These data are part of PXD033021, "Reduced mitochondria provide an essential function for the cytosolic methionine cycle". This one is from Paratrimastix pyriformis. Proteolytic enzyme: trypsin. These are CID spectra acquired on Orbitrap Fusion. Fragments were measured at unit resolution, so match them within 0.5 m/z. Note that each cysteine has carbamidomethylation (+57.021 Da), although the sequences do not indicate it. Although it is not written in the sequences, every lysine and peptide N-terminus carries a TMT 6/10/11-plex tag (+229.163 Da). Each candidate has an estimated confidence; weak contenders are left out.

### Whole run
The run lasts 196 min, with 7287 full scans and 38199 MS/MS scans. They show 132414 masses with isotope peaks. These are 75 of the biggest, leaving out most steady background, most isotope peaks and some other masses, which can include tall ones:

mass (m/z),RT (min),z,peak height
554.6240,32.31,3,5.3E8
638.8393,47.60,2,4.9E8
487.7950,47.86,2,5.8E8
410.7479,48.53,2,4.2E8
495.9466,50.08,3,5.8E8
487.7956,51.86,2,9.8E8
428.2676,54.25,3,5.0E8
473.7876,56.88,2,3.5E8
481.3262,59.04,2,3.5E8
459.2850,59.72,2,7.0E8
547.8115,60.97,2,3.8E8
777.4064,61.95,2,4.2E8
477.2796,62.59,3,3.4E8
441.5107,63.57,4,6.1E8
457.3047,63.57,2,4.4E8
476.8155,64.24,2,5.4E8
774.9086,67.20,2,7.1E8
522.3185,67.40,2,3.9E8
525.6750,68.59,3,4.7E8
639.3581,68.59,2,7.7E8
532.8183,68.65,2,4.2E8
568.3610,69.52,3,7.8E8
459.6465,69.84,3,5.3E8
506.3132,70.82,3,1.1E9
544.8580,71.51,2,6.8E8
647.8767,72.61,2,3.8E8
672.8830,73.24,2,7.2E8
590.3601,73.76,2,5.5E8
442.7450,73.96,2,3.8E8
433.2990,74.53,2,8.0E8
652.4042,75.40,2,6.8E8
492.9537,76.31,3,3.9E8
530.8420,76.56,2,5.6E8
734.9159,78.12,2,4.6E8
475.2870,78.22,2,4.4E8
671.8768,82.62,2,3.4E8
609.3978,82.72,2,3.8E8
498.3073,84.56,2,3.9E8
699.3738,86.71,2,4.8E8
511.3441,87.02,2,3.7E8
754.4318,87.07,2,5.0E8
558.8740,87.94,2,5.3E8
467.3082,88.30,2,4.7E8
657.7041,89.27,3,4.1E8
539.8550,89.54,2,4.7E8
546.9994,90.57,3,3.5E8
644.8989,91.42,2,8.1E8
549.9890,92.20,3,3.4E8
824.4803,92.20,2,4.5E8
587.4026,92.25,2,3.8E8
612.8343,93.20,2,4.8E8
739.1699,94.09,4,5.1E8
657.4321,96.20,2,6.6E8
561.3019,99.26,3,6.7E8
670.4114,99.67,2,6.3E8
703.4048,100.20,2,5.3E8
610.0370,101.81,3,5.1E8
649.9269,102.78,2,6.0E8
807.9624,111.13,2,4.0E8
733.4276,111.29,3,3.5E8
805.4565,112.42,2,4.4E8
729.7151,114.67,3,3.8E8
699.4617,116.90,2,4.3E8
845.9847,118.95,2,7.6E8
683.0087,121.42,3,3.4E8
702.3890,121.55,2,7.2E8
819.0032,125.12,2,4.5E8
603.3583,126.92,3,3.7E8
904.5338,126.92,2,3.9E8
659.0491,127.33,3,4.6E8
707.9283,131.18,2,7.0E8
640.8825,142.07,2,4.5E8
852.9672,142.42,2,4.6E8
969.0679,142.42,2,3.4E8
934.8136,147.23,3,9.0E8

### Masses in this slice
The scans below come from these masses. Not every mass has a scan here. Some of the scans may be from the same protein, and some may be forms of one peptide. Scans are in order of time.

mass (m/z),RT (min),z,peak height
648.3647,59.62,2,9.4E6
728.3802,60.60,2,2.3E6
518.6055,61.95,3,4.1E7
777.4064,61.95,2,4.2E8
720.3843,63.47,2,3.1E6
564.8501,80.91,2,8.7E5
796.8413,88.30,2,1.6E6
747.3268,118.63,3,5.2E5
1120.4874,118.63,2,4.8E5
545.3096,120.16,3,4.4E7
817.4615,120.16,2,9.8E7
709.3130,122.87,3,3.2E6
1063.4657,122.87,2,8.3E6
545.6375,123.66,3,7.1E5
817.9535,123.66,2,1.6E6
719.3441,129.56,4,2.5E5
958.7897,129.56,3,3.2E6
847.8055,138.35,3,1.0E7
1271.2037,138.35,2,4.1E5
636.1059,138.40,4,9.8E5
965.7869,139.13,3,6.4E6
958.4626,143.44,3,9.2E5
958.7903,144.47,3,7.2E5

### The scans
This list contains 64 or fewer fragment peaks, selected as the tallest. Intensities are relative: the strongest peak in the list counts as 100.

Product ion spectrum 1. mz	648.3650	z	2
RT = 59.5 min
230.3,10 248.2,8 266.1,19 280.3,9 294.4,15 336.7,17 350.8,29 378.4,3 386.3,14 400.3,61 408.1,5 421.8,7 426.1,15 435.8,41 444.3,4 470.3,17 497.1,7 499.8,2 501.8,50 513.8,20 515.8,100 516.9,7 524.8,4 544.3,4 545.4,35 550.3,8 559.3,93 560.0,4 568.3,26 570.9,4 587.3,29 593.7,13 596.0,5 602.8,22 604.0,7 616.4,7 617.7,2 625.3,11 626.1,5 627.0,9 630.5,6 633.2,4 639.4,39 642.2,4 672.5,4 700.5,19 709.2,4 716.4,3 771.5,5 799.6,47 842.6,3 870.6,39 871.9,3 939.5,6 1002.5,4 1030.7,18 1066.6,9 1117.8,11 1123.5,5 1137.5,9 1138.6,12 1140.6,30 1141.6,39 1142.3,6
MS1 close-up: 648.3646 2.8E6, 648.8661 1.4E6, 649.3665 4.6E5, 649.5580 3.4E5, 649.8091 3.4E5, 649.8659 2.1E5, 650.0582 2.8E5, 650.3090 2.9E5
Assignment: KIVACSC
Assignment confidence: confident
Protein: 40S ribosomal protein S12 (PAPYR_5805, A0ABQ8UL29)
Fragment matches:
230.3,10 [?] 248.2,8 [y2-H2O] 266.1,19 [y2] 280.3,9 [?] 294.4,15 [?] 336.7,17 [?] 350.8,29 [?] 378.4,3 [?] 386.3,14 [?] 400.3,61 [?] 408.1,5 [y3-H2O] 421.8,7 [?] 426.1,15 [y3] 435.8,41 [b4++] 444.3,4 [?] 470.3,17 [?] 497.1,7 [y4] 499.8,2 [?] 501.8,50 [?] 513.8,20 [?] 515.8,100 [b5++] 516.9,7 [?] 524.8,4 [?] 544.3,4 [?] 545.4,35 [?] 550.3,8 [?] 559.3,93 [b6++ or a1] 560.0,4 [?] 568.3,26 [?] 570.9,4 [?] 587.3,29 [b1] 593.7,13 [?] 596.0,5 [?] 602.8,22 [?] 604.0,7 [?] 616.4,7 [?] 617.7,2 [?] 625.3,11 [?] 626.1,5 [?] 627.0,9 [?] 630.5,6 [?] 633.2,4 [?] 639.4,39 [precursor-H2O++] 642.2,4 [?] 672.5,4 [a2] 700.5,19 [b2] 709.2,4 [y6] 716.4,3 [?] 771.5,5 [a3] 799.6,47 [b3] 842.6,3 [a4] 870.6,39 [b4] 871.9,3 [?] 939.5,6 [?] 1002.5,4 [?] 1030.7,18 [b5] 1066.6,9 [?] 1117.8,11 [b6] 1123.5,5 [?] 1137.5,9 [?] 1138.6,12 [?] 1140.6,30 [?] 1141.6,39 [?] 1142.3,6 [?]

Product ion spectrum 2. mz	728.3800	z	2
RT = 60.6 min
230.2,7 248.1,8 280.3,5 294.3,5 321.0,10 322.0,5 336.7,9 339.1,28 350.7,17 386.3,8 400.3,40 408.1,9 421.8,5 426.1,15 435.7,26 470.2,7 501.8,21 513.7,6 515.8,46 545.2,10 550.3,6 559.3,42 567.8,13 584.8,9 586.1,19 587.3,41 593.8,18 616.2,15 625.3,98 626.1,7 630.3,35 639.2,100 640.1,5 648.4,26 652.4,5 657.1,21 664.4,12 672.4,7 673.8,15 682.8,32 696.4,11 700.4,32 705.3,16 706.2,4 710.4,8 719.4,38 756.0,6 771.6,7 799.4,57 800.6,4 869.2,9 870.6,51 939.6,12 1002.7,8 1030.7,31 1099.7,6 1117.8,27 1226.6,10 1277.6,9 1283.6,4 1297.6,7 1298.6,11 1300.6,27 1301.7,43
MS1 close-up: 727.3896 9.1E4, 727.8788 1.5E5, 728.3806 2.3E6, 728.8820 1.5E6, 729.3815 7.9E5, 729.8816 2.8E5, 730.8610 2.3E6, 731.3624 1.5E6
Compared with scan 1, the neutral mass is about 160.03 Da heavier. The peaks in common include scan 1's b1, b2, b3, b4, b4++, b5, b5++ and b6. Shifted by that mass: that scan's y2 to 426.1 (y3 here), y3 to 586.1 (y4 here), y4 to 657.1 (y5 here), y6 to 869.2 (y7 here).
Assignment: KIVACSCC
Assignment confidence: confident
Protein: 40S ribosomal protein S12 (PAPYR_5805, A0ABQ8UL29)
Fragment matches:
230.2,7 [?] 248.1,8 [?] 280.3,5 [?] 294.3,5 [?] 321.0,10 [y2-H2O] 322.0,5 [?] 336.7,9 [?] 339.1,28 [y2] 350.7,17 [?] 386.3,8 [?] 400.3,40 [?] 408.1,9 [y3-H2O] 421.8,5 [?] 426.1,15 [y3] 435.7,26 [b4++] 470.2,7 [?] 501.8,21 [?] 513.7,6 [?] 515.8,46 [b5++] 545.2,10 [?] 550.3,6 [?] 559.3,42 [a1] 567.8,13 [?] 584.8,9 [?] 586.1,19 [y4] 587.3,41 [b1] 593.8,18 [?] 616.2,15 [?] 625.3,98 [?] 626.1,7 [?] 630.3,35 [?] 639.2,100 [?] 640.1,5 [?] 648.4,26 [?] 652.4,5 [?] 657.1,21 [y5] 664.4,12 [?] 672.4,7 [a2] 673.8,15 [?] 682.8,32 [?] 696.4,11 [?] 700.4,32 [b2] 705.3,16 [?] 706.2,4 [?] 710.4,8 [?] 719.4,38 [precursor-H2O++] 756.0,6 [y6] 771.6,7 [a3] 799.4,57 [b3] 800.6,4 [b3 M+1] 869.2,9 [y7] 870.6,51 [b4] 939.6,12 [?] 1002.7,8 [a5] 1030.7,31 [b5] 1099.7,6 [b6-H2O] 1117.8,27 [b6] 1226.6,10 [?] 1277.6,9 [b7] 1283.6,4 [?] 1297.6,7 [?] 1298.6,11 [?] 1300.6,27 [?] 1301.7,43 [?]

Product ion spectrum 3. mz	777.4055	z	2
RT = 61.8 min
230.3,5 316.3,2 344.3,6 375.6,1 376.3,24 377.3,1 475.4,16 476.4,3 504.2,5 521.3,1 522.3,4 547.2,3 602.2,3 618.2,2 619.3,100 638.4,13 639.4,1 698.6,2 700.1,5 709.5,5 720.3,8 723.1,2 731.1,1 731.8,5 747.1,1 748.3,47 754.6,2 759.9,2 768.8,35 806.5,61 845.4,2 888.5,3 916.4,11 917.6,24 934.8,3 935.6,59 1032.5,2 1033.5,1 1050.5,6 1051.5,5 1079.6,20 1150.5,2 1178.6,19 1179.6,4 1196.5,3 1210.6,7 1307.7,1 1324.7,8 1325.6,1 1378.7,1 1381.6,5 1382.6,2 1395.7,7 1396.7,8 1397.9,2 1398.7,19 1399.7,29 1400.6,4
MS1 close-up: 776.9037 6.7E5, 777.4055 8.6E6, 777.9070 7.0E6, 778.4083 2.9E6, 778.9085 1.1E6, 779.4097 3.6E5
Assignment: NCDEPAYVK
Assignment confidence: confident
Protein: 40S ribosomal protein S12 (PAPYR_5805, A0ABQ8UL29)
Fragment matches:
230.3,5 [?] 316.3,2 [?] 344.3,6 [b1] 375.6,1 [?] 376.3,24 [y1] 377.3,1 [y1 M+1] 475.4,16 [y2] 476.4,3 [?] 504.2,5 [b2] 521.3,1 [?] 522.3,4 [?] 547.2,3 [?] 602.2,3 [b3-NH3] 618.2,2 [?] 619.3,100 [b3] 638.4,13 [y3] 639.4,1 [y3 M+1] 698.6,2 [?] 700.1,5 [?] 709.5,5 [y4] 720.3,8 [a4] 723.1,2 [?] 731.1,1 [?] 731.8,5 [?] 747.1,1 [?] 748.3,47 [b4] 754.6,2 [?] 759.9,2 [?] 768.8,35 [precursor-H2O++] 806.5,61 [y5] 845.4,2 [b5] 888.5,3 [a6] 916.4,11 [b6] 917.6,24 [y6-H2O] 934.8,3 [?] 935.6,59 [y6] 1032.5,2 [y7-H2O] 1033.5,1 [?] 1050.5,6 [y7] 1051.5,5 [?] 1079.6,20 [b7] 1150.5,2 [?] 1178.6,19 [b8] 1179.6,4 [b8 M+1] 1196.5,3 [?] 1210.6,7 [y8] 1307.7,1 [?] 1324.7,8 [?] 1325.6,1 [?] 1378.7,1 [?] 1381.6,5 [?] 1382.6,2 [?] 1395.7,7 [?] 1396.7,8 [?] 1397.9,2 [?] 1398.7,19 [?] 1399.7,29 [?] 1400.6,4 [?]

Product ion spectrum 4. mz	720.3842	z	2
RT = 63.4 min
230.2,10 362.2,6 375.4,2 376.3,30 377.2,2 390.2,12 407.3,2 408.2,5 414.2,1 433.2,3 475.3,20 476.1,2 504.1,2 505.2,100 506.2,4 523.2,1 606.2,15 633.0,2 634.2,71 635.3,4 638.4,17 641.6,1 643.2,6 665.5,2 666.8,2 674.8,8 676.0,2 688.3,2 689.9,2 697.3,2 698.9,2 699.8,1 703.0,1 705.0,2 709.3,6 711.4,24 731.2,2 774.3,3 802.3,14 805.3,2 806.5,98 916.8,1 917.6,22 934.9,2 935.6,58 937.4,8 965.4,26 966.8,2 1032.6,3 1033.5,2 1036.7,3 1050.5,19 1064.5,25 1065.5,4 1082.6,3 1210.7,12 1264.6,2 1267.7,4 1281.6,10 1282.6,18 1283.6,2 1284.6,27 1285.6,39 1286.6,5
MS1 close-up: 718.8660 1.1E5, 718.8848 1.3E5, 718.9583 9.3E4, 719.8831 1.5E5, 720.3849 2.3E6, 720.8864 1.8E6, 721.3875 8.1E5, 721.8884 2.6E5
Against scan 3, this peptide measures about 114.04 Da lighter. The peaks in common include that scan's y1, y2, y3, y4, y5, y6 and y7. Shifted by that mass: scan 3's b2 to 390.2 (b1 here), b3 to 505.2 (b2 here), b4 to 634.2 (b3 here), b5 to 731.2 (b4 here), b6 to 802.3 (b5 here).
Assignment: CDEPAYVK
Assignment confidence: confident
Protein: 40S ribosomal protein S12 (PAPYR_5805, A0ABQ8UL29)
Fragment matches:
230.2,10 [?] 362.2,6 [a1] 375.4,2 [?] 376.3,30 [y1] 377.2,2 [y1 M+1] 390.2,12 [b1] 407.3,2 [?] 408.2,5 [?] 414.2,1 [?] 433.2,3 [?] 475.3,20 [y2] 476.1,2 [y2 M+1] 504.1,2 [?] 505.2,100 [b2] 506.2,4 [b2 M+1] 523.2,1 [?] 606.2,15 [a3] 633.0,2 [?] 634.2,71 [b3] 635.3,4 [b3 M+1] 638.4,17 [y3] 641.6,1 [?] 643.2,6 [?] 665.5,2 [?] 666.8,2 [?] 674.8,8 [?] 676.0,2 [?] 688.3,2 [?] 689.9,2 [?] 697.3,2 [?] 698.9,2 [?] 699.8,1 [?] 703.0,1 [?] 705.0,2 [?] 709.3,6 [y4] 711.4,24 [precursor-H2O++] 731.2,2 [b4] 774.3,3 [a5] 802.3,14 [b5] 805.3,2 [?] 806.5,98 [y5] 916.8,1 [?] 917.6,22 [y6-H2O] 934.9,2 [?] 935.6,58 [y6] 937.4,8 [a6] 965.4,26 [b6] 966.8,2 [?] 1032.6,3 [y7-H2O] 1033.5,2 [?] 1036.7,3 [?] 1050.5,19 [y7] 1064.5,25 [b7] 1065.5,4 [b7 M+1] 1082.6,3 [?] 1210.7,12 [?] 1264.6,2 [?] 1267.7,4 [?] 1281.6,10 [?] 1282.6,18 [?] 1283.6,2 [?] 1284.6,27 [?] 1285.6,39 [?] 1286.6,5 [?]

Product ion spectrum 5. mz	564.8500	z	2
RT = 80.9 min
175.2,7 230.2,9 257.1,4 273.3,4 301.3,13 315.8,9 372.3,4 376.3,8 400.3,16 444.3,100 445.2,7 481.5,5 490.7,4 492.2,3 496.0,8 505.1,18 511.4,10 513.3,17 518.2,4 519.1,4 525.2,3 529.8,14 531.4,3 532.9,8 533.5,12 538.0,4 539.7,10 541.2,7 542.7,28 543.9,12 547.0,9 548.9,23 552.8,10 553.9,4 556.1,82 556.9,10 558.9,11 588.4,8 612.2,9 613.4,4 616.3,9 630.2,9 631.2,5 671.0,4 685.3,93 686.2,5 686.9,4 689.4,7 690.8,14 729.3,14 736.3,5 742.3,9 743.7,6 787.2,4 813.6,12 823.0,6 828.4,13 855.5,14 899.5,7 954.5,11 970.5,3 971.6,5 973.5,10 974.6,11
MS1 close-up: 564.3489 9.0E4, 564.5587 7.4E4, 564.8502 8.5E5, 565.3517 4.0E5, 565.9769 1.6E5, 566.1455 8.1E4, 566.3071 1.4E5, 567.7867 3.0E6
Assignment: AVIGN[+0.9840]GIVR
Assignment confidence: confident
Protein: 40S ribosomal protein S12 (PAPYR_5805, A0ABQ8UL29)
Fragment matches:
175.2,7 [y1] 230.2,9 [?] 257.1,4 [y2-NH3] 273.3,4 [a1] 301.3,13 [b1] 315.8,9 [?] 372.3,4 [a2] 376.3,8 [?] 400.3,16 [b2] 444.3,100 [y4] 445.2,7 [y4 M+1] 481.5,5 [?] 490.7,4 [?] 492.2,3 [?] 496.0,8 [?] 505.1,18 [?] 511.4,10 [?] 513.3,17 [b3] 518.2,4 [?] 519.1,4 [?] 525.2,3 [?] 529.8,14 [?] 531.4,3 [?] 532.9,8 [?] 533.5,12 [?] 538.0,4 [?] 539.7,10 [?] 541.2,7 [y5-H2O] 542.7,28 [?] 543.9,12 [?] 547.0,9 [?] 548.9,23 [?] 552.8,10 [?] 553.9,4 [?] 556.1,82 [precursor-H2O++] 556.9,10 [?] 558.9,11 [?] 588.4,8 [?] 612.2,9 [?] 613.4,4 [?] 616.3,9 [y6] 630.2,9 [?] 631.2,5 [?] 671.0,4 [?] 685.3,93 [b5] 686.2,5 [b5 M+1] 686.9,4 [?] 689.4,7 [?] 690.8,14 [?] 729.3,14 [y7] 736.3,5 [?] 742.3,9 [b6] 743.7,6 [?] 787.2,4 [?] 813.6,12 [?] 823.0,6 [?] 828.4,13 [y8] 855.5,14 [b7] 899.5,7 [?] 954.5,11 [b8] 970.5,3 [?] 971.6,5 [?] 973.5,10 [?] 974.6,11 [?]

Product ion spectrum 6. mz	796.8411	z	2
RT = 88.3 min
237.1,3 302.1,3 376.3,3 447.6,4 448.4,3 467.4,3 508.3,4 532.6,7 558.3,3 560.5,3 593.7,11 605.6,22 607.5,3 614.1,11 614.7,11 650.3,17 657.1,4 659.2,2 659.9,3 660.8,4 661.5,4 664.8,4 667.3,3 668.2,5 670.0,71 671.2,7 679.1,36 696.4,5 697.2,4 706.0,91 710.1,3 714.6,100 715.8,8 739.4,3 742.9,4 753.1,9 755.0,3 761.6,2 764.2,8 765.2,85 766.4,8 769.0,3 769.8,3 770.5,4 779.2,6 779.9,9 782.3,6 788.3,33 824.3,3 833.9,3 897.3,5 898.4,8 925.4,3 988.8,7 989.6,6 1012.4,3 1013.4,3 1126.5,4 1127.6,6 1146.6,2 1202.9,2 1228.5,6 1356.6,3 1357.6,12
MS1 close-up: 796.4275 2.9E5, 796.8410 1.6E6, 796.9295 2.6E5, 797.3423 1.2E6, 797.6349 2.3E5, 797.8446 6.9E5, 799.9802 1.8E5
Assignment: DYCTQDNTEAF
Assignment confidence: fairly confident
Protein: 40S ribosomal protein S12 (PAPYR_5805, A0ABQ8UL29)
Fragment matches:
237.1,3 [y2] 302.1,3 [?] 376.3,3 [?] 447.6,4 [?] 448.4,3 [?] 467.4,3 [y4] 508.3,4 [b2] 532.6,7 [?] 558.3,3 [?] 560.5,3 [?] 593.7,11 [?] 605.6,22 [?] 607.5,3 [?] 614.1,11 [?] 614.7,11 [?] 650.3,17 [b3-H2O] 657.1,4 [?] 659.2,2 [?] 659.9,3 [?] 660.8,4 [?] 661.5,4 [?] 664.8,4 [?] 667.3,3 [?] 668.2,5 [b3] 670.0,71 [?] 671.2,7 [?] 679.1,36 [?] 696.4,5 [y6] 697.2,4 [?] 706.0,91 [?] 710.1,3 [?] 714.6,100 [?] 715.8,8 [?] 739.4,3 [?] 742.9,4 [?] 753.1,9 [?] 755.0,3 [?] 761.6,2 [?] 764.2,8 [?] 765.2,85 [?] 766.4,8 [?] 769.0,3 [?] 769.8,3 [?] 770.5,4 [?] 779.2,6 [?] 779.9,9 [?] 782.3,6 [?] 788.3,33 [precursor-H2O++] 824.3,3 [y7] 833.9,3 [?] 897.3,5 [b5] 898.4,8 [?] 925.4,3 [y8] 988.8,7 [?] 989.6,6 [?] 1012.4,3 [b6] 1013.4,3 [?] 1126.5,4 [b7] 1127.6,6 [?] 1146.6,2 [?] 1202.9,2 [?] 1228.5,6 [?] 1356.6,3 [b9] 1357.6,12 [?]

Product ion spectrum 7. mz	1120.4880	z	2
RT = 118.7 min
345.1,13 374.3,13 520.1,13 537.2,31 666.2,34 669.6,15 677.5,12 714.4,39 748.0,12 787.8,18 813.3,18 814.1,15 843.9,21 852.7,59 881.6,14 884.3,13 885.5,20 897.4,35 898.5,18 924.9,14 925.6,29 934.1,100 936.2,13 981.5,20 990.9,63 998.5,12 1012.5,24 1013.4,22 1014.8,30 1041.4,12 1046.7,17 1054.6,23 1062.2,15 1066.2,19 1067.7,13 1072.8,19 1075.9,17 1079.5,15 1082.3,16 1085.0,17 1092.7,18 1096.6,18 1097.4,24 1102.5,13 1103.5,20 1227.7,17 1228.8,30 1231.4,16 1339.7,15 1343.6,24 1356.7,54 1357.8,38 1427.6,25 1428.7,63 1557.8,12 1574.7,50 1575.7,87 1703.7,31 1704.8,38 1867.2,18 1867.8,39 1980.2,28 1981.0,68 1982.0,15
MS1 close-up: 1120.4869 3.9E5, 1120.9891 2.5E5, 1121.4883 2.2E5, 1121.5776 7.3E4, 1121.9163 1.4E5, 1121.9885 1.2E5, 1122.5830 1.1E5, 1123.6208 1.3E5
Relative to scan 6, this peptide measures about 647.29 Da heavier. Shared peaks include scan 6's b5, b6 and b9. Shifted by that mass: scan 6's y2 to 884.3 (y7 here), y6 to 1343.6 (y11 here).
Assignment: DYCTQDNTEAFEYLQN
Assignment confidence: confident
Protein: 40S ribosomal protein S12 (PAPYR_5805, A0ABQ8UL29)
Fragment matches:
345.1,13 [b1] 374.3,13 [y3] 520.1,13 [?] 537.2,31 [y4] 666.2,34 [y5] 669.6,15 [?] 677.5,12 [?] 714.4,39 [?] 748.0,12 [?] 787.8,18 [?] 813.3,18 [y6] 814.1,15 [?] 843.9,21 [?] 852.7,59 [?] 881.6,14 [?] 884.3,13 [y7] 885.5,20 [?] 897.4,35 [b5] 898.5,18 [b5 M+1] 924.9,14 [?] 925.6,29 [?] 934.1,100 [?] 936.2,13 [?] 981.5,20 [?] 990.9,63 [?] 998.5,12 [?] 1012.5,24 [b6] 1013.4,22 [?] 1014.8,30 [?] 1041.4,12 [?] 1046.7,17 [?] 1054.6,23 [?] 1062.2,15 [?] 1066.2,19 [?] 1067.7,13 [?] 1072.8,19 [?] 1075.9,17 [?] 1079.5,15 [?] 1082.3,16 [?] 1085.0,17 [?] 1092.7,18 [?] 1096.6,18 [y9-H2O] 1097.4,24 [?] 1102.5,13 [?] 1103.5,20 [?] 1227.7,17 [b8] 1228.8,30 [y10] 1231.4,16 [?] 1339.7,15 [b9-NH3] 1343.6,24 [y11] 1356.7,54 [b9] 1357.8,38 [b9 M+1] 1427.6,25 [b10] 1428.7,63 [?] 1557.8,12 [b11-NH3] 1574.7,50 [b11] 1575.7,87 [?] 1703.7,31 [b12] 1704.8,38 [b12 M+1] 1867.2,18 [?] 1867.8,39 [?] 1980.2,28 [?] 1981.0,68 [?] 1982.0,15 [?]

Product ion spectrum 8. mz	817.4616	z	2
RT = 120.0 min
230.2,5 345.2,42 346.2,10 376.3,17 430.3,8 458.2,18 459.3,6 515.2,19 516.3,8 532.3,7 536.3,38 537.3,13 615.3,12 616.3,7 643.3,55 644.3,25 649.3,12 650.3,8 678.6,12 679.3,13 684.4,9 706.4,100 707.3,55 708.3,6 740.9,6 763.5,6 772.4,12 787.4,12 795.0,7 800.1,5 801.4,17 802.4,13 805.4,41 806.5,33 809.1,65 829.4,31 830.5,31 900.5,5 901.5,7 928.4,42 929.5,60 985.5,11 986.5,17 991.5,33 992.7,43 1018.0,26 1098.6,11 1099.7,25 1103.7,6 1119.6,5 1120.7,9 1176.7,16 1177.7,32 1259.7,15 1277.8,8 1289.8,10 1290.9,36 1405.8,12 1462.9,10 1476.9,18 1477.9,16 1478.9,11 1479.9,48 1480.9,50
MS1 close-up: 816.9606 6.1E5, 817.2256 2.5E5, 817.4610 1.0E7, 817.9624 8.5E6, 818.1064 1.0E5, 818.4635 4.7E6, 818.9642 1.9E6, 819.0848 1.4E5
Assignment: DLGQWVGLCK
Assignment confidence: confident
Protein: 40S ribosomal protein S12 (PAPYR_5805, A0ABQ8UL29)
Fragment matches:
230.2,5 [?] 345.2,42 [b1] 346.2,10 [?] 376.3,17 [y1] 430.3,8 [a2] 458.2,18 [b2] 459.3,6 [b2 M+1] 515.2,19 [b3] 516.3,8 [b3 M+1] 532.3,7 [?] 536.3,38 [y2] 537.3,13 [y2 M+1] 615.3,12 [a4] 616.3,7 [?] 643.3,55 [b4] 644.3,25 [b4 M+1] 649.3,12 [y3] 650.3,8 [?] 678.6,12 [?] 679.3,13 [?] 684.4,9 [?] 706.4,100 [y4] 707.3,55 [y4 M+1] 708.3,6 [?] 740.9,6 [?] 763.5,6 [?] 772.4,12 [?] 787.4,12 [y5-H2O] 795.0,7 [?] 800.1,5 [?] 801.4,17 [a5] 802.4,13 [?] 805.4,41 [y5] 806.5,33 [?] 809.1,65 [?] 829.4,31 [b5] 830.5,31 [?] 900.5,5 [a6] 901.5,7 [?] 928.4,42 [b6] 929.5,60 [?] 985.5,11 [b7] 986.5,17 [?] 991.5,33 [y6] 992.7,43 [?] 1018.0,26 [?] 1098.6,11 [b8] 1099.7,25 [?] 1103.7,6 [?] 1119.6,5 [y7] 1120.7,9 [?] 1176.7,16 [y8] 1177.7,32 [?] 1259.7,15 [?] 1277.8,8 [?] 1289.8,10 [y9] 1290.9,36 [?] 1405.8,12 [?] 1462.9,10 [?] 1476.9,18 [?] 1477.9,16 [?] 1478.9,11 [?] 1479.9,48 [?] 1480.9,50 [?]

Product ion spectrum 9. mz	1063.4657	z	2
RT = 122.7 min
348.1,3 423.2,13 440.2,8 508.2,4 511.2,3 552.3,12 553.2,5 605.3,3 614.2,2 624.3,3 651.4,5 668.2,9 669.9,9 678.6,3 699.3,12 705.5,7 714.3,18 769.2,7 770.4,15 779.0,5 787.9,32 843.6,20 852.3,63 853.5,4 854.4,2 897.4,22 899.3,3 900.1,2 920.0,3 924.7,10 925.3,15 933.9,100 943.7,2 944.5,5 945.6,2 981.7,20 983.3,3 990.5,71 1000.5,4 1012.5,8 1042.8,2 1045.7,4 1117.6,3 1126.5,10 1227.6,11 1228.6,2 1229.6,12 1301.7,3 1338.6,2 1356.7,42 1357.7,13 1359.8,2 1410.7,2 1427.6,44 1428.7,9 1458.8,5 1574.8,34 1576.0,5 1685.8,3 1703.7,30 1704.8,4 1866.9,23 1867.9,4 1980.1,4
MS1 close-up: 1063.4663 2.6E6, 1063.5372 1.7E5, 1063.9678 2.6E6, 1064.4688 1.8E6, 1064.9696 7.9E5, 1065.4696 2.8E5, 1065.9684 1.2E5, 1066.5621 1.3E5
Compared with scan 7, the neutral mass is about 114.04 Da lighter. Recurring here: that scan's b5, b6, b8, b9, b10, b11 and b12. Moved by the same mass: that scan's y4 to 423.2 (y3 here), y5 to 552.3 (y4 here), y6 to 699.3 (y5 here), y7 to 770.4 (y6 here), y11 to 1229.6 (y10 here).
Assignment: DYCTQDNTEAFEYLQ
Assignment confidence: confident
Protein: 40S ribosomal protein S12 (PAPYR_5805, A0ABQ8UL29)
Fragment matches:
348.1,3 [?] 423.2,13 [y3] 440.2,8 [?] 508.2,4 [b2] 511.2,3 [?] 552.3,12 [y4] 553.2,5 [y4 M+1] 605.3,3 [?] 614.2,2 [?] 624.3,3 [?] 651.4,5 [?] 668.2,9 [b3] 669.9,9 [?] 678.6,3 [?] 699.3,12 [y5] 705.5,7 [?] 714.3,18 [?] 769.2,7 [?] 770.4,15 [y6] 779.0,5 [?] 787.9,32 [?] 843.6,20 [?] 852.3,63 [?] 853.5,4 [?] 854.4,2 [?] 897.4,22 [b5] 899.3,3 [?] 900.1,2 [?] 920.0,3 [?] 924.7,10 [?] 925.3,15 [?] 933.9,100 [?] 943.7,2 [?] 944.5,5 [?] 945.6,2 [?] 981.7,20 [?] 983.3,3 [?] 990.5,71 [?] 1000.5,4 [y8] 1012.5,8 [b6] 1042.8,2 [?] 1045.7,4 [?] 1117.6,3 [?] 1126.5,10 [b7] 1227.6,11 [b8] 1228.6,2 [b8 M+1] 1229.6,12 [y10] 1301.7,3 [?] 1338.6,2 [b9-H2O] 1356.7,42 [b9] 1357.7,13 [?] 1359.8,2 [?] 1410.7,2 [b10-NH3] 1427.6,44 [b10] 1428.7,9 [b10 M+1] 1458.8,5 [y12] 1574.8,34 [b11] 1576.0,5 [?] 1685.8,3 [b12-H2O] 1703.7,30 [b12] 1704.8,4 [b12 M+1] 1866.9,23 [b13] 1867.9,4 [b13 M+1] 1980.1,4 [b14]

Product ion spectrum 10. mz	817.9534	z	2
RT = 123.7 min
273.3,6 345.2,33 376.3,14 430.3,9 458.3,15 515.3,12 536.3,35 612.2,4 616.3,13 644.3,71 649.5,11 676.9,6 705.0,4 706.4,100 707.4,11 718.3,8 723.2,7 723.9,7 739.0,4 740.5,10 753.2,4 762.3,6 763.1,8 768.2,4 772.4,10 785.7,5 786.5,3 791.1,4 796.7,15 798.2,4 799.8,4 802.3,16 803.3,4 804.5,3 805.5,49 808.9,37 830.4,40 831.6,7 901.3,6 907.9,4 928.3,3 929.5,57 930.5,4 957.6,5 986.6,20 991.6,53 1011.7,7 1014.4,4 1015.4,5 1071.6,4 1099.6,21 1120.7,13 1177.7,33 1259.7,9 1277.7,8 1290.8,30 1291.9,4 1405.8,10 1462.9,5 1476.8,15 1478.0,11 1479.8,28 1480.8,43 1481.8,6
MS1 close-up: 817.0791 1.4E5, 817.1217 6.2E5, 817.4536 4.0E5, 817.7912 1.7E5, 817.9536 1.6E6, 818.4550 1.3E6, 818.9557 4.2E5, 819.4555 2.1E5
Compared with scan 8, this peptide measures about 0.98 Da heavier. The peaks in common include that scan's b2, b3, y1, y2, y3, y4, y5 and y6.
Assignment: DLGQ[+0.9840]WVGLCK
Assignment confidence: confident
Protein: 40S ribosomal protein S12 (PAPYR_5805, A0ABQ8UL29)
Fragment matches:
273.3,6 [?] 345.2,33 [b1] 376.3,14 [y1] 430.3,9 [a2] 458.3,15 [b2] 515.3,12 [b3] 536.3,35 [y2] 612.2,4 [?] 616.3,13 [a4] 644.3,71 [b4] 649.5,11 [y3] 676.9,6 [?] 705.0,4 [?] 706.4,100 [y4] 707.4,11 [y4 M+1] 718.3,8 [?] 723.2,7 [?] 723.9,7 [?] 739.0,4 [?] 740.5,10 [?] 753.2,4 [?] 762.3,6 [?] 763.1,8 [?] 768.2,4 [?] 772.4,10 [?] 785.7,5 [?] 786.5,3 [?] 791.1,4 [?] 796.7,15 [?] 798.2,4 [?] 799.8,4 [?] 802.3,16 [?] 803.3,4 [?] 804.5,3 [?] 805.5,49 [y5] 808.9,37 [precursor-H2O++] 830.4,40 [b5] 831.6,7 [?] 901.3,6 [?] 907.9,4 [?] 928.3,3 [?] 929.5,57 [b6] 930.5,4 [b6 M+1] 957.6,5 [?] 986.6,20 [b7] 991.6,53 [y6] 1011.7,7 [?] 1014.4,4 [?] 1015.4,5 [?] 1071.6,4 [a8] 1099.6,21 [b8] 1120.7,13 [y7] 1177.7,33 [y8] 1259.7,9 [b9] 1277.7,8 [?] 1290.8,30 [y9] 1291.9,4 [y9 M+1] 1405.8,10 [?] 1462.9,5 [?] 1476.8,15 [?] 1478.0,11 [?] 1479.8,28 [?] 1480.8,43 [?] 1481.8,6 [?]

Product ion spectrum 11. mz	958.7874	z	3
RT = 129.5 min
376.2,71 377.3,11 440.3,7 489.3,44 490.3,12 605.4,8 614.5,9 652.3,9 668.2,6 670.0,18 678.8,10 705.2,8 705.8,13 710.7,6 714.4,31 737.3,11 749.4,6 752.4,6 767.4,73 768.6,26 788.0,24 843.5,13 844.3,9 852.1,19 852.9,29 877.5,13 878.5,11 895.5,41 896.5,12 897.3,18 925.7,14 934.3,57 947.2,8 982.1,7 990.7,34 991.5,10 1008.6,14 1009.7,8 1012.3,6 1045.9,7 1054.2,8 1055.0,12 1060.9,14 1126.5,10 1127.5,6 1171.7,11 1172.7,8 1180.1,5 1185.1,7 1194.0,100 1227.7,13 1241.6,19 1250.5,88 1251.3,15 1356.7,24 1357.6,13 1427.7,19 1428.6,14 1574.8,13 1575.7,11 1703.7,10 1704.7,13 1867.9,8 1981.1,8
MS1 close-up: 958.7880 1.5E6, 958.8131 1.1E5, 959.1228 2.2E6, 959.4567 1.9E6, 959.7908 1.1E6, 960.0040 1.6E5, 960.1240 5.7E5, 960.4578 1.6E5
Against scan 7, the neutral mass is about 634.38 Da heavier. The peaks in common include scan 7's b5, b6, b8, b9, b10, b11 and b12. Moved by the same mass: scan 7's y3 to 1008.6 (y6 here), y4 to 1171.7 (y7 here).
Assignment: DYCTQDNTEAFEYLQN[+0.9840]YIK
Assignment confidence: fairly confident
Lower-ranked matches: DYCTQDNTEAFEYLQ[+0.9840]NYIK (doubtful)
Protein: 40S ribosomal protein S12 (PAPYR_5805, A0ABQ8UL29)
Fragment matches, taking the likeliest candidate:
376.2,71 [y1] 377.3,11 [y1 M+1] 440.3,7 [?] 489.3,44 [y2] 490.3,12 [?] 605.4,8 [?] 614.5,9 [b8++] 652.3,9 [y3] 668.2,6 [b3] 670.0,18 [b9-H2O++] 678.8,10 [b9++] 705.2,8 [b10-H2O++] 705.8,13 [?] 710.7,6 [?] 714.4,31 [b10++] 737.3,11 [?] 749.4,6 [y4-H2O] 752.4,6 [?] 767.4,73 [y4] 768.6,26 [?] 788.0,24 [b11++] 843.5,13 [b12-H2O++] 844.3,9 [?] 852.1,19 [b12++] 852.9,29 [?] 877.5,13 [y5-H2O] 878.5,11 [?] 895.5,41 [y5] 896.5,12 [y5 M+1] 897.3,18 [b5] 925.7,14 [?] 934.3,57 [b13++] 947.2,8 [?] 982.1,7 [?] 990.7,34 [b14++ or y6-H2O] 991.5,10 [?] 1008.6,14 [y6] 1009.7,8 [y6 M+1] 1012.3,6 [b6] 1045.9,7 [?] 1054.2,8 [?] 1055.0,12 [?] 1060.9,14 [?] 1126.5,10 [b7] 1127.5,6 [b7 M+1] 1171.7,11 [y7] 1172.7,8 [y7 M+1] 1180.1,5 [?] 1185.1,7 [?] 1194.0,100 [b17++] 1227.7,13 [b8] 1241.6,19 [?] 1250.5,88 [b18++] 1251.3,15 [?] 1356.7,24 [b9] 1357.6,13 [b9 M+1] 1427.7,19 [b10] 1428.6,14 [b10 M+1] 1574.8,13 [b11] 1575.7,11 [b11 M+1] 1703.7,10 [b12] 1704.7,13 [b12 M+1] 1867.9,8 [?] 1981.1,8 [?]

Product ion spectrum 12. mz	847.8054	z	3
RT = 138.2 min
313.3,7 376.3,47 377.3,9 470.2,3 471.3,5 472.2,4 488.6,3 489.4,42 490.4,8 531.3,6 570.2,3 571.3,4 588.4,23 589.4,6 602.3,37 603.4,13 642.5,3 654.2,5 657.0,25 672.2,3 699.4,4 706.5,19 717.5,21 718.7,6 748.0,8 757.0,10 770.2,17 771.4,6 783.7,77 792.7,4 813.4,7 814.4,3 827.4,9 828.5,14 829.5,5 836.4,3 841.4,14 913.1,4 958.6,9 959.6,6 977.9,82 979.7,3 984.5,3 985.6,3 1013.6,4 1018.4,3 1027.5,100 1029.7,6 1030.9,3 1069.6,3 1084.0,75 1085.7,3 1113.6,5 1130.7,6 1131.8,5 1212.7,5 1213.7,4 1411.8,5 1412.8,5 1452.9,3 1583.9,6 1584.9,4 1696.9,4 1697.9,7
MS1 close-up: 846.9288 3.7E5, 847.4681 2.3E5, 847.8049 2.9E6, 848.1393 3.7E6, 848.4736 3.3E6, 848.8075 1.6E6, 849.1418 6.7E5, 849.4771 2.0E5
Assignment: TEAAPAAPMNEVTALQEVLK
Assignment confidence: confident
Protein: 40S ribosomal protein S12 (PAPYR_5805, A0ABQ8UL29)
Fragment matches:
313.3,7 [?] 376.3,47 [y1] 377.3,9 [y1 M+1] 470.2,3 [?] 471.3,5 [y2-H2O] 472.2,4 [?] 488.6,3 [?] 489.4,42 [y2] 490.4,8 [y2 M+1] 531.3,6 [b3] 570.2,3 [?] 571.3,4 [y3-NH3] 588.4,23 [y3] 589.4,6 [y3 M+1] 602.3,37 [b4] 603.4,13 [b4 M+1] 642.5,3 [?] 654.2,5 [?] 657.0,25 [b11++] 672.2,3 [?] 699.4,4 [b5] 706.5,19 [b12++] 717.5,21 [y4] 718.7,6 [?] 748.0,8 [b13-H2O++] 757.0,10 [b13++] 770.2,17 [b6] 771.4,6 [b6 M+1] 783.7,77 [b14-H2O++] 792.7,4 [?] 813.4,7 [a7] 814.4,3 [?] 827.4,9 [y5-H2O] 828.5,14 [y5-NH3] 829.5,5 [y5-NH3 M+1] 836.4,3 [?] 841.4,14 [b7] 913.1,4 [?] 958.6,9 [y6] 959.6,6 [y6 M+1] 977.9,82 [b17++] 979.7,3 [?] 984.5,3 [?] 985.6,3 [?] 1013.6,4 [?] 1018.4,3 [?] 1027.5,100 [b18++] 1029.7,6 [y7] 1030.9,3 [y7 M+1] 1069.6,3 [b9] 1084.0,75 [b19++] 1085.7,3 [?] 1113.6,5 [y8-NH3] 1130.7,6 [y8] 1131.8,5 [y8 M+1] 1212.7,5 [y9-NH3] 1213.7,4 [y9-NH3 M+1] 1411.8,5 [b12] 1412.8,5 [b12 M+1] 1452.9,3 [?] 1583.9,6 [b14] 1584.9,4 [b14 M+1] 1696.9,4 [b15] 1697.9,7 [?]

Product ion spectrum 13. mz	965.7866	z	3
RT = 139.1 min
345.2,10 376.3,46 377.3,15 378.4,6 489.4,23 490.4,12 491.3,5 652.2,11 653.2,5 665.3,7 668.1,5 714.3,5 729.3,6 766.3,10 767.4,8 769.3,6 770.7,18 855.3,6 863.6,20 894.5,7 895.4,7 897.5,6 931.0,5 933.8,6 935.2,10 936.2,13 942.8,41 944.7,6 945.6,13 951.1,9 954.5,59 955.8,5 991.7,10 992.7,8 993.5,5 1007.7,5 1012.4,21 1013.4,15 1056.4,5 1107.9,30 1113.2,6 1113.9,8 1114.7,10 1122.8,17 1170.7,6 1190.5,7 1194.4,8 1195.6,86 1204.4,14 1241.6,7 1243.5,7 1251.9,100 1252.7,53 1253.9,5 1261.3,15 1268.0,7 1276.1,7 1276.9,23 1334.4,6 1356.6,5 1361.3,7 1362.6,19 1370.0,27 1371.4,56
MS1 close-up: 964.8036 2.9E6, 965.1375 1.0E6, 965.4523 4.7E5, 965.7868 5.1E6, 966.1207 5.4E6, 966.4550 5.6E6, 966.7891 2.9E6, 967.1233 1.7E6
Relative to scan 11, this peptide measures about 21.00 Da heavier. Shared peaks include scan 11's b3, b5, b6, b9, b10++, y1, y2 and y3. Shifted by that mass, divided by the ion's charge: that scan's b17++ to 1204.4.
Assignment: DYCTQDNTEAFEYLQNYIK with a sodium ion in place of a proton (+21.982 Da); the site is not settled
Assignment confidence: fairly confident
Protein: 40S ribosomal protein S12 (PAPYR_5805, A0ABQ8UL29)
Fragment matches:
345.2,10 [b1] 376.3,46 [y1] 377.3,15 [y1 M+1] 378.4,6 [?] 489.4,23 [y2] 490.4,12 [?] 491.3,5 [?] 652.2,11 [y3] 653.2,5 [y3 M+1] 665.3,7 [?] 668.1,5 [b3] 714.3,5 [b10++] 729.3,6 [?] 766.3,10 [y4] 767.4,8 [?] 769.3,6 [b4] 770.7,18 [y10++] 855.3,6 [?] 863.6,20 [b12++] 894.5,7 [y5] 895.4,7 [?] 897.5,6 [b5] 931.0,5 [?] 933.8,6 [?] 935.2,10 [?] 936.2,13 [b13-H2O++] 942.8,41 [y13++] 944.7,6 [?] 945.6,13 [?] 951.1,9 [?] 954.5,59 [?] 955.8,5 [?] 991.7,10 [?] 992.7,8 [?] 993.5,5 [?] 1007.7,5 [y6] 1012.4,21 [b6] 1013.4,15 [b6 M+1] 1056.4,5 [?] 1107.9,30 [?] 1113.2,6 [?] 1113.9,8 [?] 1114.7,10 [y16++] 1122.8,17 [b16++] 1170.7,6 [y7] 1190.5,7 [?] 1194.4,8 [?] 1195.6,86 [?] 1204.4,14 [b17++] 1241.6,7 [?] 1243.5,7 [?] 1251.9,100 [b18-H2O++] 1252.7,53 [?] 1253.9,5 [?] 1261.3,15 [?] 1268.0,7 [?] 1276.1,7 [y18++] 1276.9,23 [?] 1334.4,6 [?] 1356.6,5 [b9] 1361.3,7 [?] 1362.6,19 [?] 1370.0,27 [?] 1371.4,56 [?]

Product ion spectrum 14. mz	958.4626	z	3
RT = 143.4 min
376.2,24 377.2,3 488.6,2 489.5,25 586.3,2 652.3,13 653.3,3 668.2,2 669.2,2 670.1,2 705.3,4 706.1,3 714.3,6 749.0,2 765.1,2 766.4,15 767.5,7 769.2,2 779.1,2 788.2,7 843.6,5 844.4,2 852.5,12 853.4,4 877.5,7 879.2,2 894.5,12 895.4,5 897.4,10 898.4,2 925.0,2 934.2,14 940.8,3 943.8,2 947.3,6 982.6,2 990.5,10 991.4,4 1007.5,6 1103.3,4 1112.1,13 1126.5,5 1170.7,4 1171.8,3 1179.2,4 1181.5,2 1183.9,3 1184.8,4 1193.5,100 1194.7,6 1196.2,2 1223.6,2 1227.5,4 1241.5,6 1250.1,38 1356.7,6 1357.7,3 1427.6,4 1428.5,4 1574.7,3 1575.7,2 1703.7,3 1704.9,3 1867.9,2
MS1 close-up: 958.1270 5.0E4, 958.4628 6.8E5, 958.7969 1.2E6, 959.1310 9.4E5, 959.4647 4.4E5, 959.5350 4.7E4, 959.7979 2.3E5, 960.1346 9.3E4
Against scan 11, this peptide measures about 0.97 Da lighter. Recurring here: that scan's b10++, b11, b12, b12++, b13++, y1, y2 and y3.
Assignment: DYCTQDNTEAFEYLQNYIK
Assignment confidence: confident
Protein: 40S ribosomal protein S12 (PAPYR_5805, A0ABQ8UL29)
Fragment matches:
376.2,24 [y1] 377.2,3 [y1 M+1] 488.6,2 [?] 489.5,25 [y2] 586.3,2 [?] 652.3,13 [y3] 653.3,3 [y3 M+1] 668.2,2 [b3] 669.2,2 [?] 670.1,2 [?] 705.3,4 [b10-H2O++] 706.1,3 [?] 714.3,6 [b10++] 749.0,2 [?] 765.1,2 [?] 766.4,15 [y4] 767.5,7 [y4 M+1] 769.2,2 [b4] 779.1,2 [?] 788.2,7 [?] 843.6,5 [?] 844.4,2 [?] 852.5,12 [b12++] 853.4,4 [?] 877.5,7 [y5-NH3] 879.2,2 [?] 894.5,12 [y5] 895.4,5 [y5 M+1] 897.4,10 [b5] 898.4,2 [b5 M+1] 925.0,2 [?] 934.2,14 [b13++] 940.8,3 [?] 943.8,2 [?] 947.3,6 [?] 982.6,2 [?] 990.5,10 [b14++ or y6-NH3] 991.4,4 [?] 1007.5,6 [y6] 1103.3,4 [?] 1112.1,13 [?] 1126.5,5 [b7] 1170.7,4 [y7] 1171.8,3 [y7 M+1] 1179.2,4 [?] 1181.5,2 [?] 1183.9,3 [?] 1184.8,4 [?] 1193.5,100 [b17++] 1194.7,6 [?] 1196.2,2 [?] 1223.6,2 [?] 1227.5,4 [b8] 1241.5,6 [?] 1250.1,38 [?] 1356.7,6 [b9] 1357.7,3 [b9 M+1] 1427.6,4 [b10] 1428.5,4 [b10 M+1] 1574.7,3 [b11] 1575.7,2 [b11 M+1] 1703.7,3 [b12] 1704.9,3 [b12 M+1] 1867.9,2 [?]

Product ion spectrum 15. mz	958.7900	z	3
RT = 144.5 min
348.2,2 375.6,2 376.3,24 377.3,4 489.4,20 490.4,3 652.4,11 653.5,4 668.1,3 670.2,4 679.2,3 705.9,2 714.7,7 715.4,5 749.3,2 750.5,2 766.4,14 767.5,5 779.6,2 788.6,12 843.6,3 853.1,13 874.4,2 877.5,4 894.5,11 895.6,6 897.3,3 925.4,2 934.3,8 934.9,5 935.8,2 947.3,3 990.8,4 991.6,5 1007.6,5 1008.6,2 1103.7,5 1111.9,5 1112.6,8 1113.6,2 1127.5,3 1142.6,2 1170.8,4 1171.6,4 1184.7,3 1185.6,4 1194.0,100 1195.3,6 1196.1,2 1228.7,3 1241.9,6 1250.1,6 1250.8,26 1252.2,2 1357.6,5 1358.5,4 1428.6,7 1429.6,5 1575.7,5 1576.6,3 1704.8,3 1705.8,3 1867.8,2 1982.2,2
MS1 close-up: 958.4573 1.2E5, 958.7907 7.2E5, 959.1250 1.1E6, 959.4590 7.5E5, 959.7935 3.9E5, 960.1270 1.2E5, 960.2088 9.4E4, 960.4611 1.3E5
Same precursor as scan 11, but 15 min later. A modification may sit on another residue here, which would move the fragments between the two sites. The peaks in common include scan 11's b5, b9++, b13++, b18++, y1, y2 and y3.
Assignment: DYCTQDN[+0.9840]TEAFEYLQNYIK
Assignment confidence: fairly confident
Lower-ranked matches: DYCTQ[+0.9840]DNTEAFEYLQNYIK (doubtful)
Protein: 40S ribosomal protein S12 (PAPYR_5805, A0ABQ8UL29)
Fragment matches, taking the likeliest candidate:
348.2,2 [?] 375.6,2 [?] 376.3,24 [y1] 377.3,4 [y1 M+1] 489.4,20 [y2] 490.4,3 [y2 M+1] 652.4,11 [y3] 653.5,4 [y3 M+1] 668.1,3 [?] 670.2,4 [?] 679.2,3 [b9++] 705.9,2 [b10-H2O++] 714.7,7 [?] 715.4,5 [?] 749.3,2 [?] 750.5,2 [?] 766.4,14 [y4] 767.5,5 [y4 M+1] 779.6,2 [?] 788.6,12 [b11++] 843.6,3 [?] 853.1,13 [b12++] 874.4,2 [?] 877.5,4 [y5-NH3] 894.5,11 [y5] 895.6,6 [y5 M+1] 897.3,3 [b5] 925.4,2 [b13-H2O++] 934.3,8 [b13++] 934.9,5 [?] 935.8,2 [?] 947.3,3 [?] 990.8,4 [?] 991.6,5 [?] 1007.6,5 [y6] 1008.6,2 [y6 M+1] 1103.7,5 [?] 1111.9,5 [b16++] 1112.6,8 [?] 1113.6,2 [?] 1127.5,3 [b7] 1142.6,2 [?] 1170.8,4 [y7] 1171.6,4 [?] 1184.7,3 [?] 1185.6,4 [?] 1194.0,100 [?] 1195.3,6 [?] 1196.1,2 [?] 1228.7,3 [?] 1241.9,6 [?] 1250.1,6 [b18++] 1250.8,26 [?] 1252.2,2 [?] 1357.6,5 [b9] 1358.5,4 [b9 M+1] 1428.6,7 [b10] 1429.6,5 [b10 M+1] 1575.7,5 [b11] 1576.6,3 [b11 M+1] 1704.8,3 [b12] 1705.8,3 [b12 M+1] 1867.8,2 [b13] 1982.2,2 [?]

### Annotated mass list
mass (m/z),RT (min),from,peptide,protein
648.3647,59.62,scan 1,KIVACSC,40S ribosomal protein S12 (A0ABQ8UL29)
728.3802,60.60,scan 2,KIVACSCC,40S ribosomal protein S12 (A0ABQ8UL29)
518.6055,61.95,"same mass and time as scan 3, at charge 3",NCDEPAYVK,40S ribosomal protein S12 (A0ABQ8UL29)
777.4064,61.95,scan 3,NCDEPAYVK,40S ribosomal protein S12 (A0ABQ8UL29)
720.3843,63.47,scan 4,CDEPAYVK,40S ribosomal protein S12 (A0ABQ8UL29)
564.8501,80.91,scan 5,AVIGN[+0.9840]GIVR,40S ribosomal protein S12 (A0ABQ8UL29)
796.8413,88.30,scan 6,DYCTQDNTEAF,40S ribosomal protein S12 (A0ABQ8UL29)
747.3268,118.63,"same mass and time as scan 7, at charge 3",DYCTQDNTEAFEYLQN,40S ribosomal protein S12 (A0ABQ8UL29)
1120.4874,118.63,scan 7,DYCTQDNTEAFEYLQN,40S ribosomal protein S12 (A0ABQ8UL29)
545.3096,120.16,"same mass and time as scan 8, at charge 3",DLGQWVGLCK,40S ribosomal protein S12 (A0ABQ8UL29)
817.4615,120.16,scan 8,DLGQWVGLCK,40S ribosomal protein S12 (A0ABQ8UL29)
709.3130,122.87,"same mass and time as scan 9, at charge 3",DYCTQDNTEAFEYLQ,40S ribosomal protein S12 (A0ABQ8UL29)
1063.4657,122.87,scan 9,DYCTQDNTEAFEYLQ,40S ribosomal protein S12 (A0ABQ8UL29)
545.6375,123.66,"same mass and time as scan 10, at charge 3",DLGQ[+0.9840]WVGLCK,40S ribosomal protein S12 (A0ABQ8UL29)
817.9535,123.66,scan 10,DLGQ[+0.9840]WVGLCK,40S ribosomal protein S12 (A0ABQ8UL29)
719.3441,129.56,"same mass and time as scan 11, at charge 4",DYCTQDNTEAFEYLQN[+0.9840]YIK (site uncertain),40S ribosomal protein S12 (A0ABQ8UL29)
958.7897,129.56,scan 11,DYCTQDNTEAFEYLQN[+0.9840]YIK (site uncertain),40S ribosomal protein S12 (A0ABQ8UL29)
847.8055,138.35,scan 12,TEAAPAAPMNEVTALQEVLK,40S ribosomal protein S12 (A0ABQ8UL29)
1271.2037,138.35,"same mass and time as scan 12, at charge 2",TEAAPAAPMNEVTALQEVLK,40S ribosomal protein S12 (A0ABQ8UL29)
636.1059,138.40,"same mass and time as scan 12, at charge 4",TEAAPAAPMNEVTALQEVLK,40S ribosomal protein S12 (A0ABQ8UL29)
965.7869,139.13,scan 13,DYCTQDNTEAFEYLQNYIK with a sodium ion in place of a proton (+21.982 Da) (unlocalised),40S ribosomal protein S12 (A0ABQ8UL29)
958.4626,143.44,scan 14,DYCTQDNTEAFEYLQNYIK,40S ribosomal protein S12 (A0ABQ8UL29)
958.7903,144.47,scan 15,DYCTQDN[+0.9840]TEAFEYLQNYIK (site uncertain),40S ribosomal protein S12 (A0ABQ8UL29)

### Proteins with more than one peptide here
- Scans 1, 2, 3, 4, 5, 6, 7, 8, 9, 10, 11, 12, 13, 14 and 15: 11 peptides of 40S ribosomal protein S12 (PAPYR_5805, A0ABQ8UL29). These scans cover residues 261-280, 282-290, 312-320, 341-350, 359-366 and 370-388 of its 393 residues.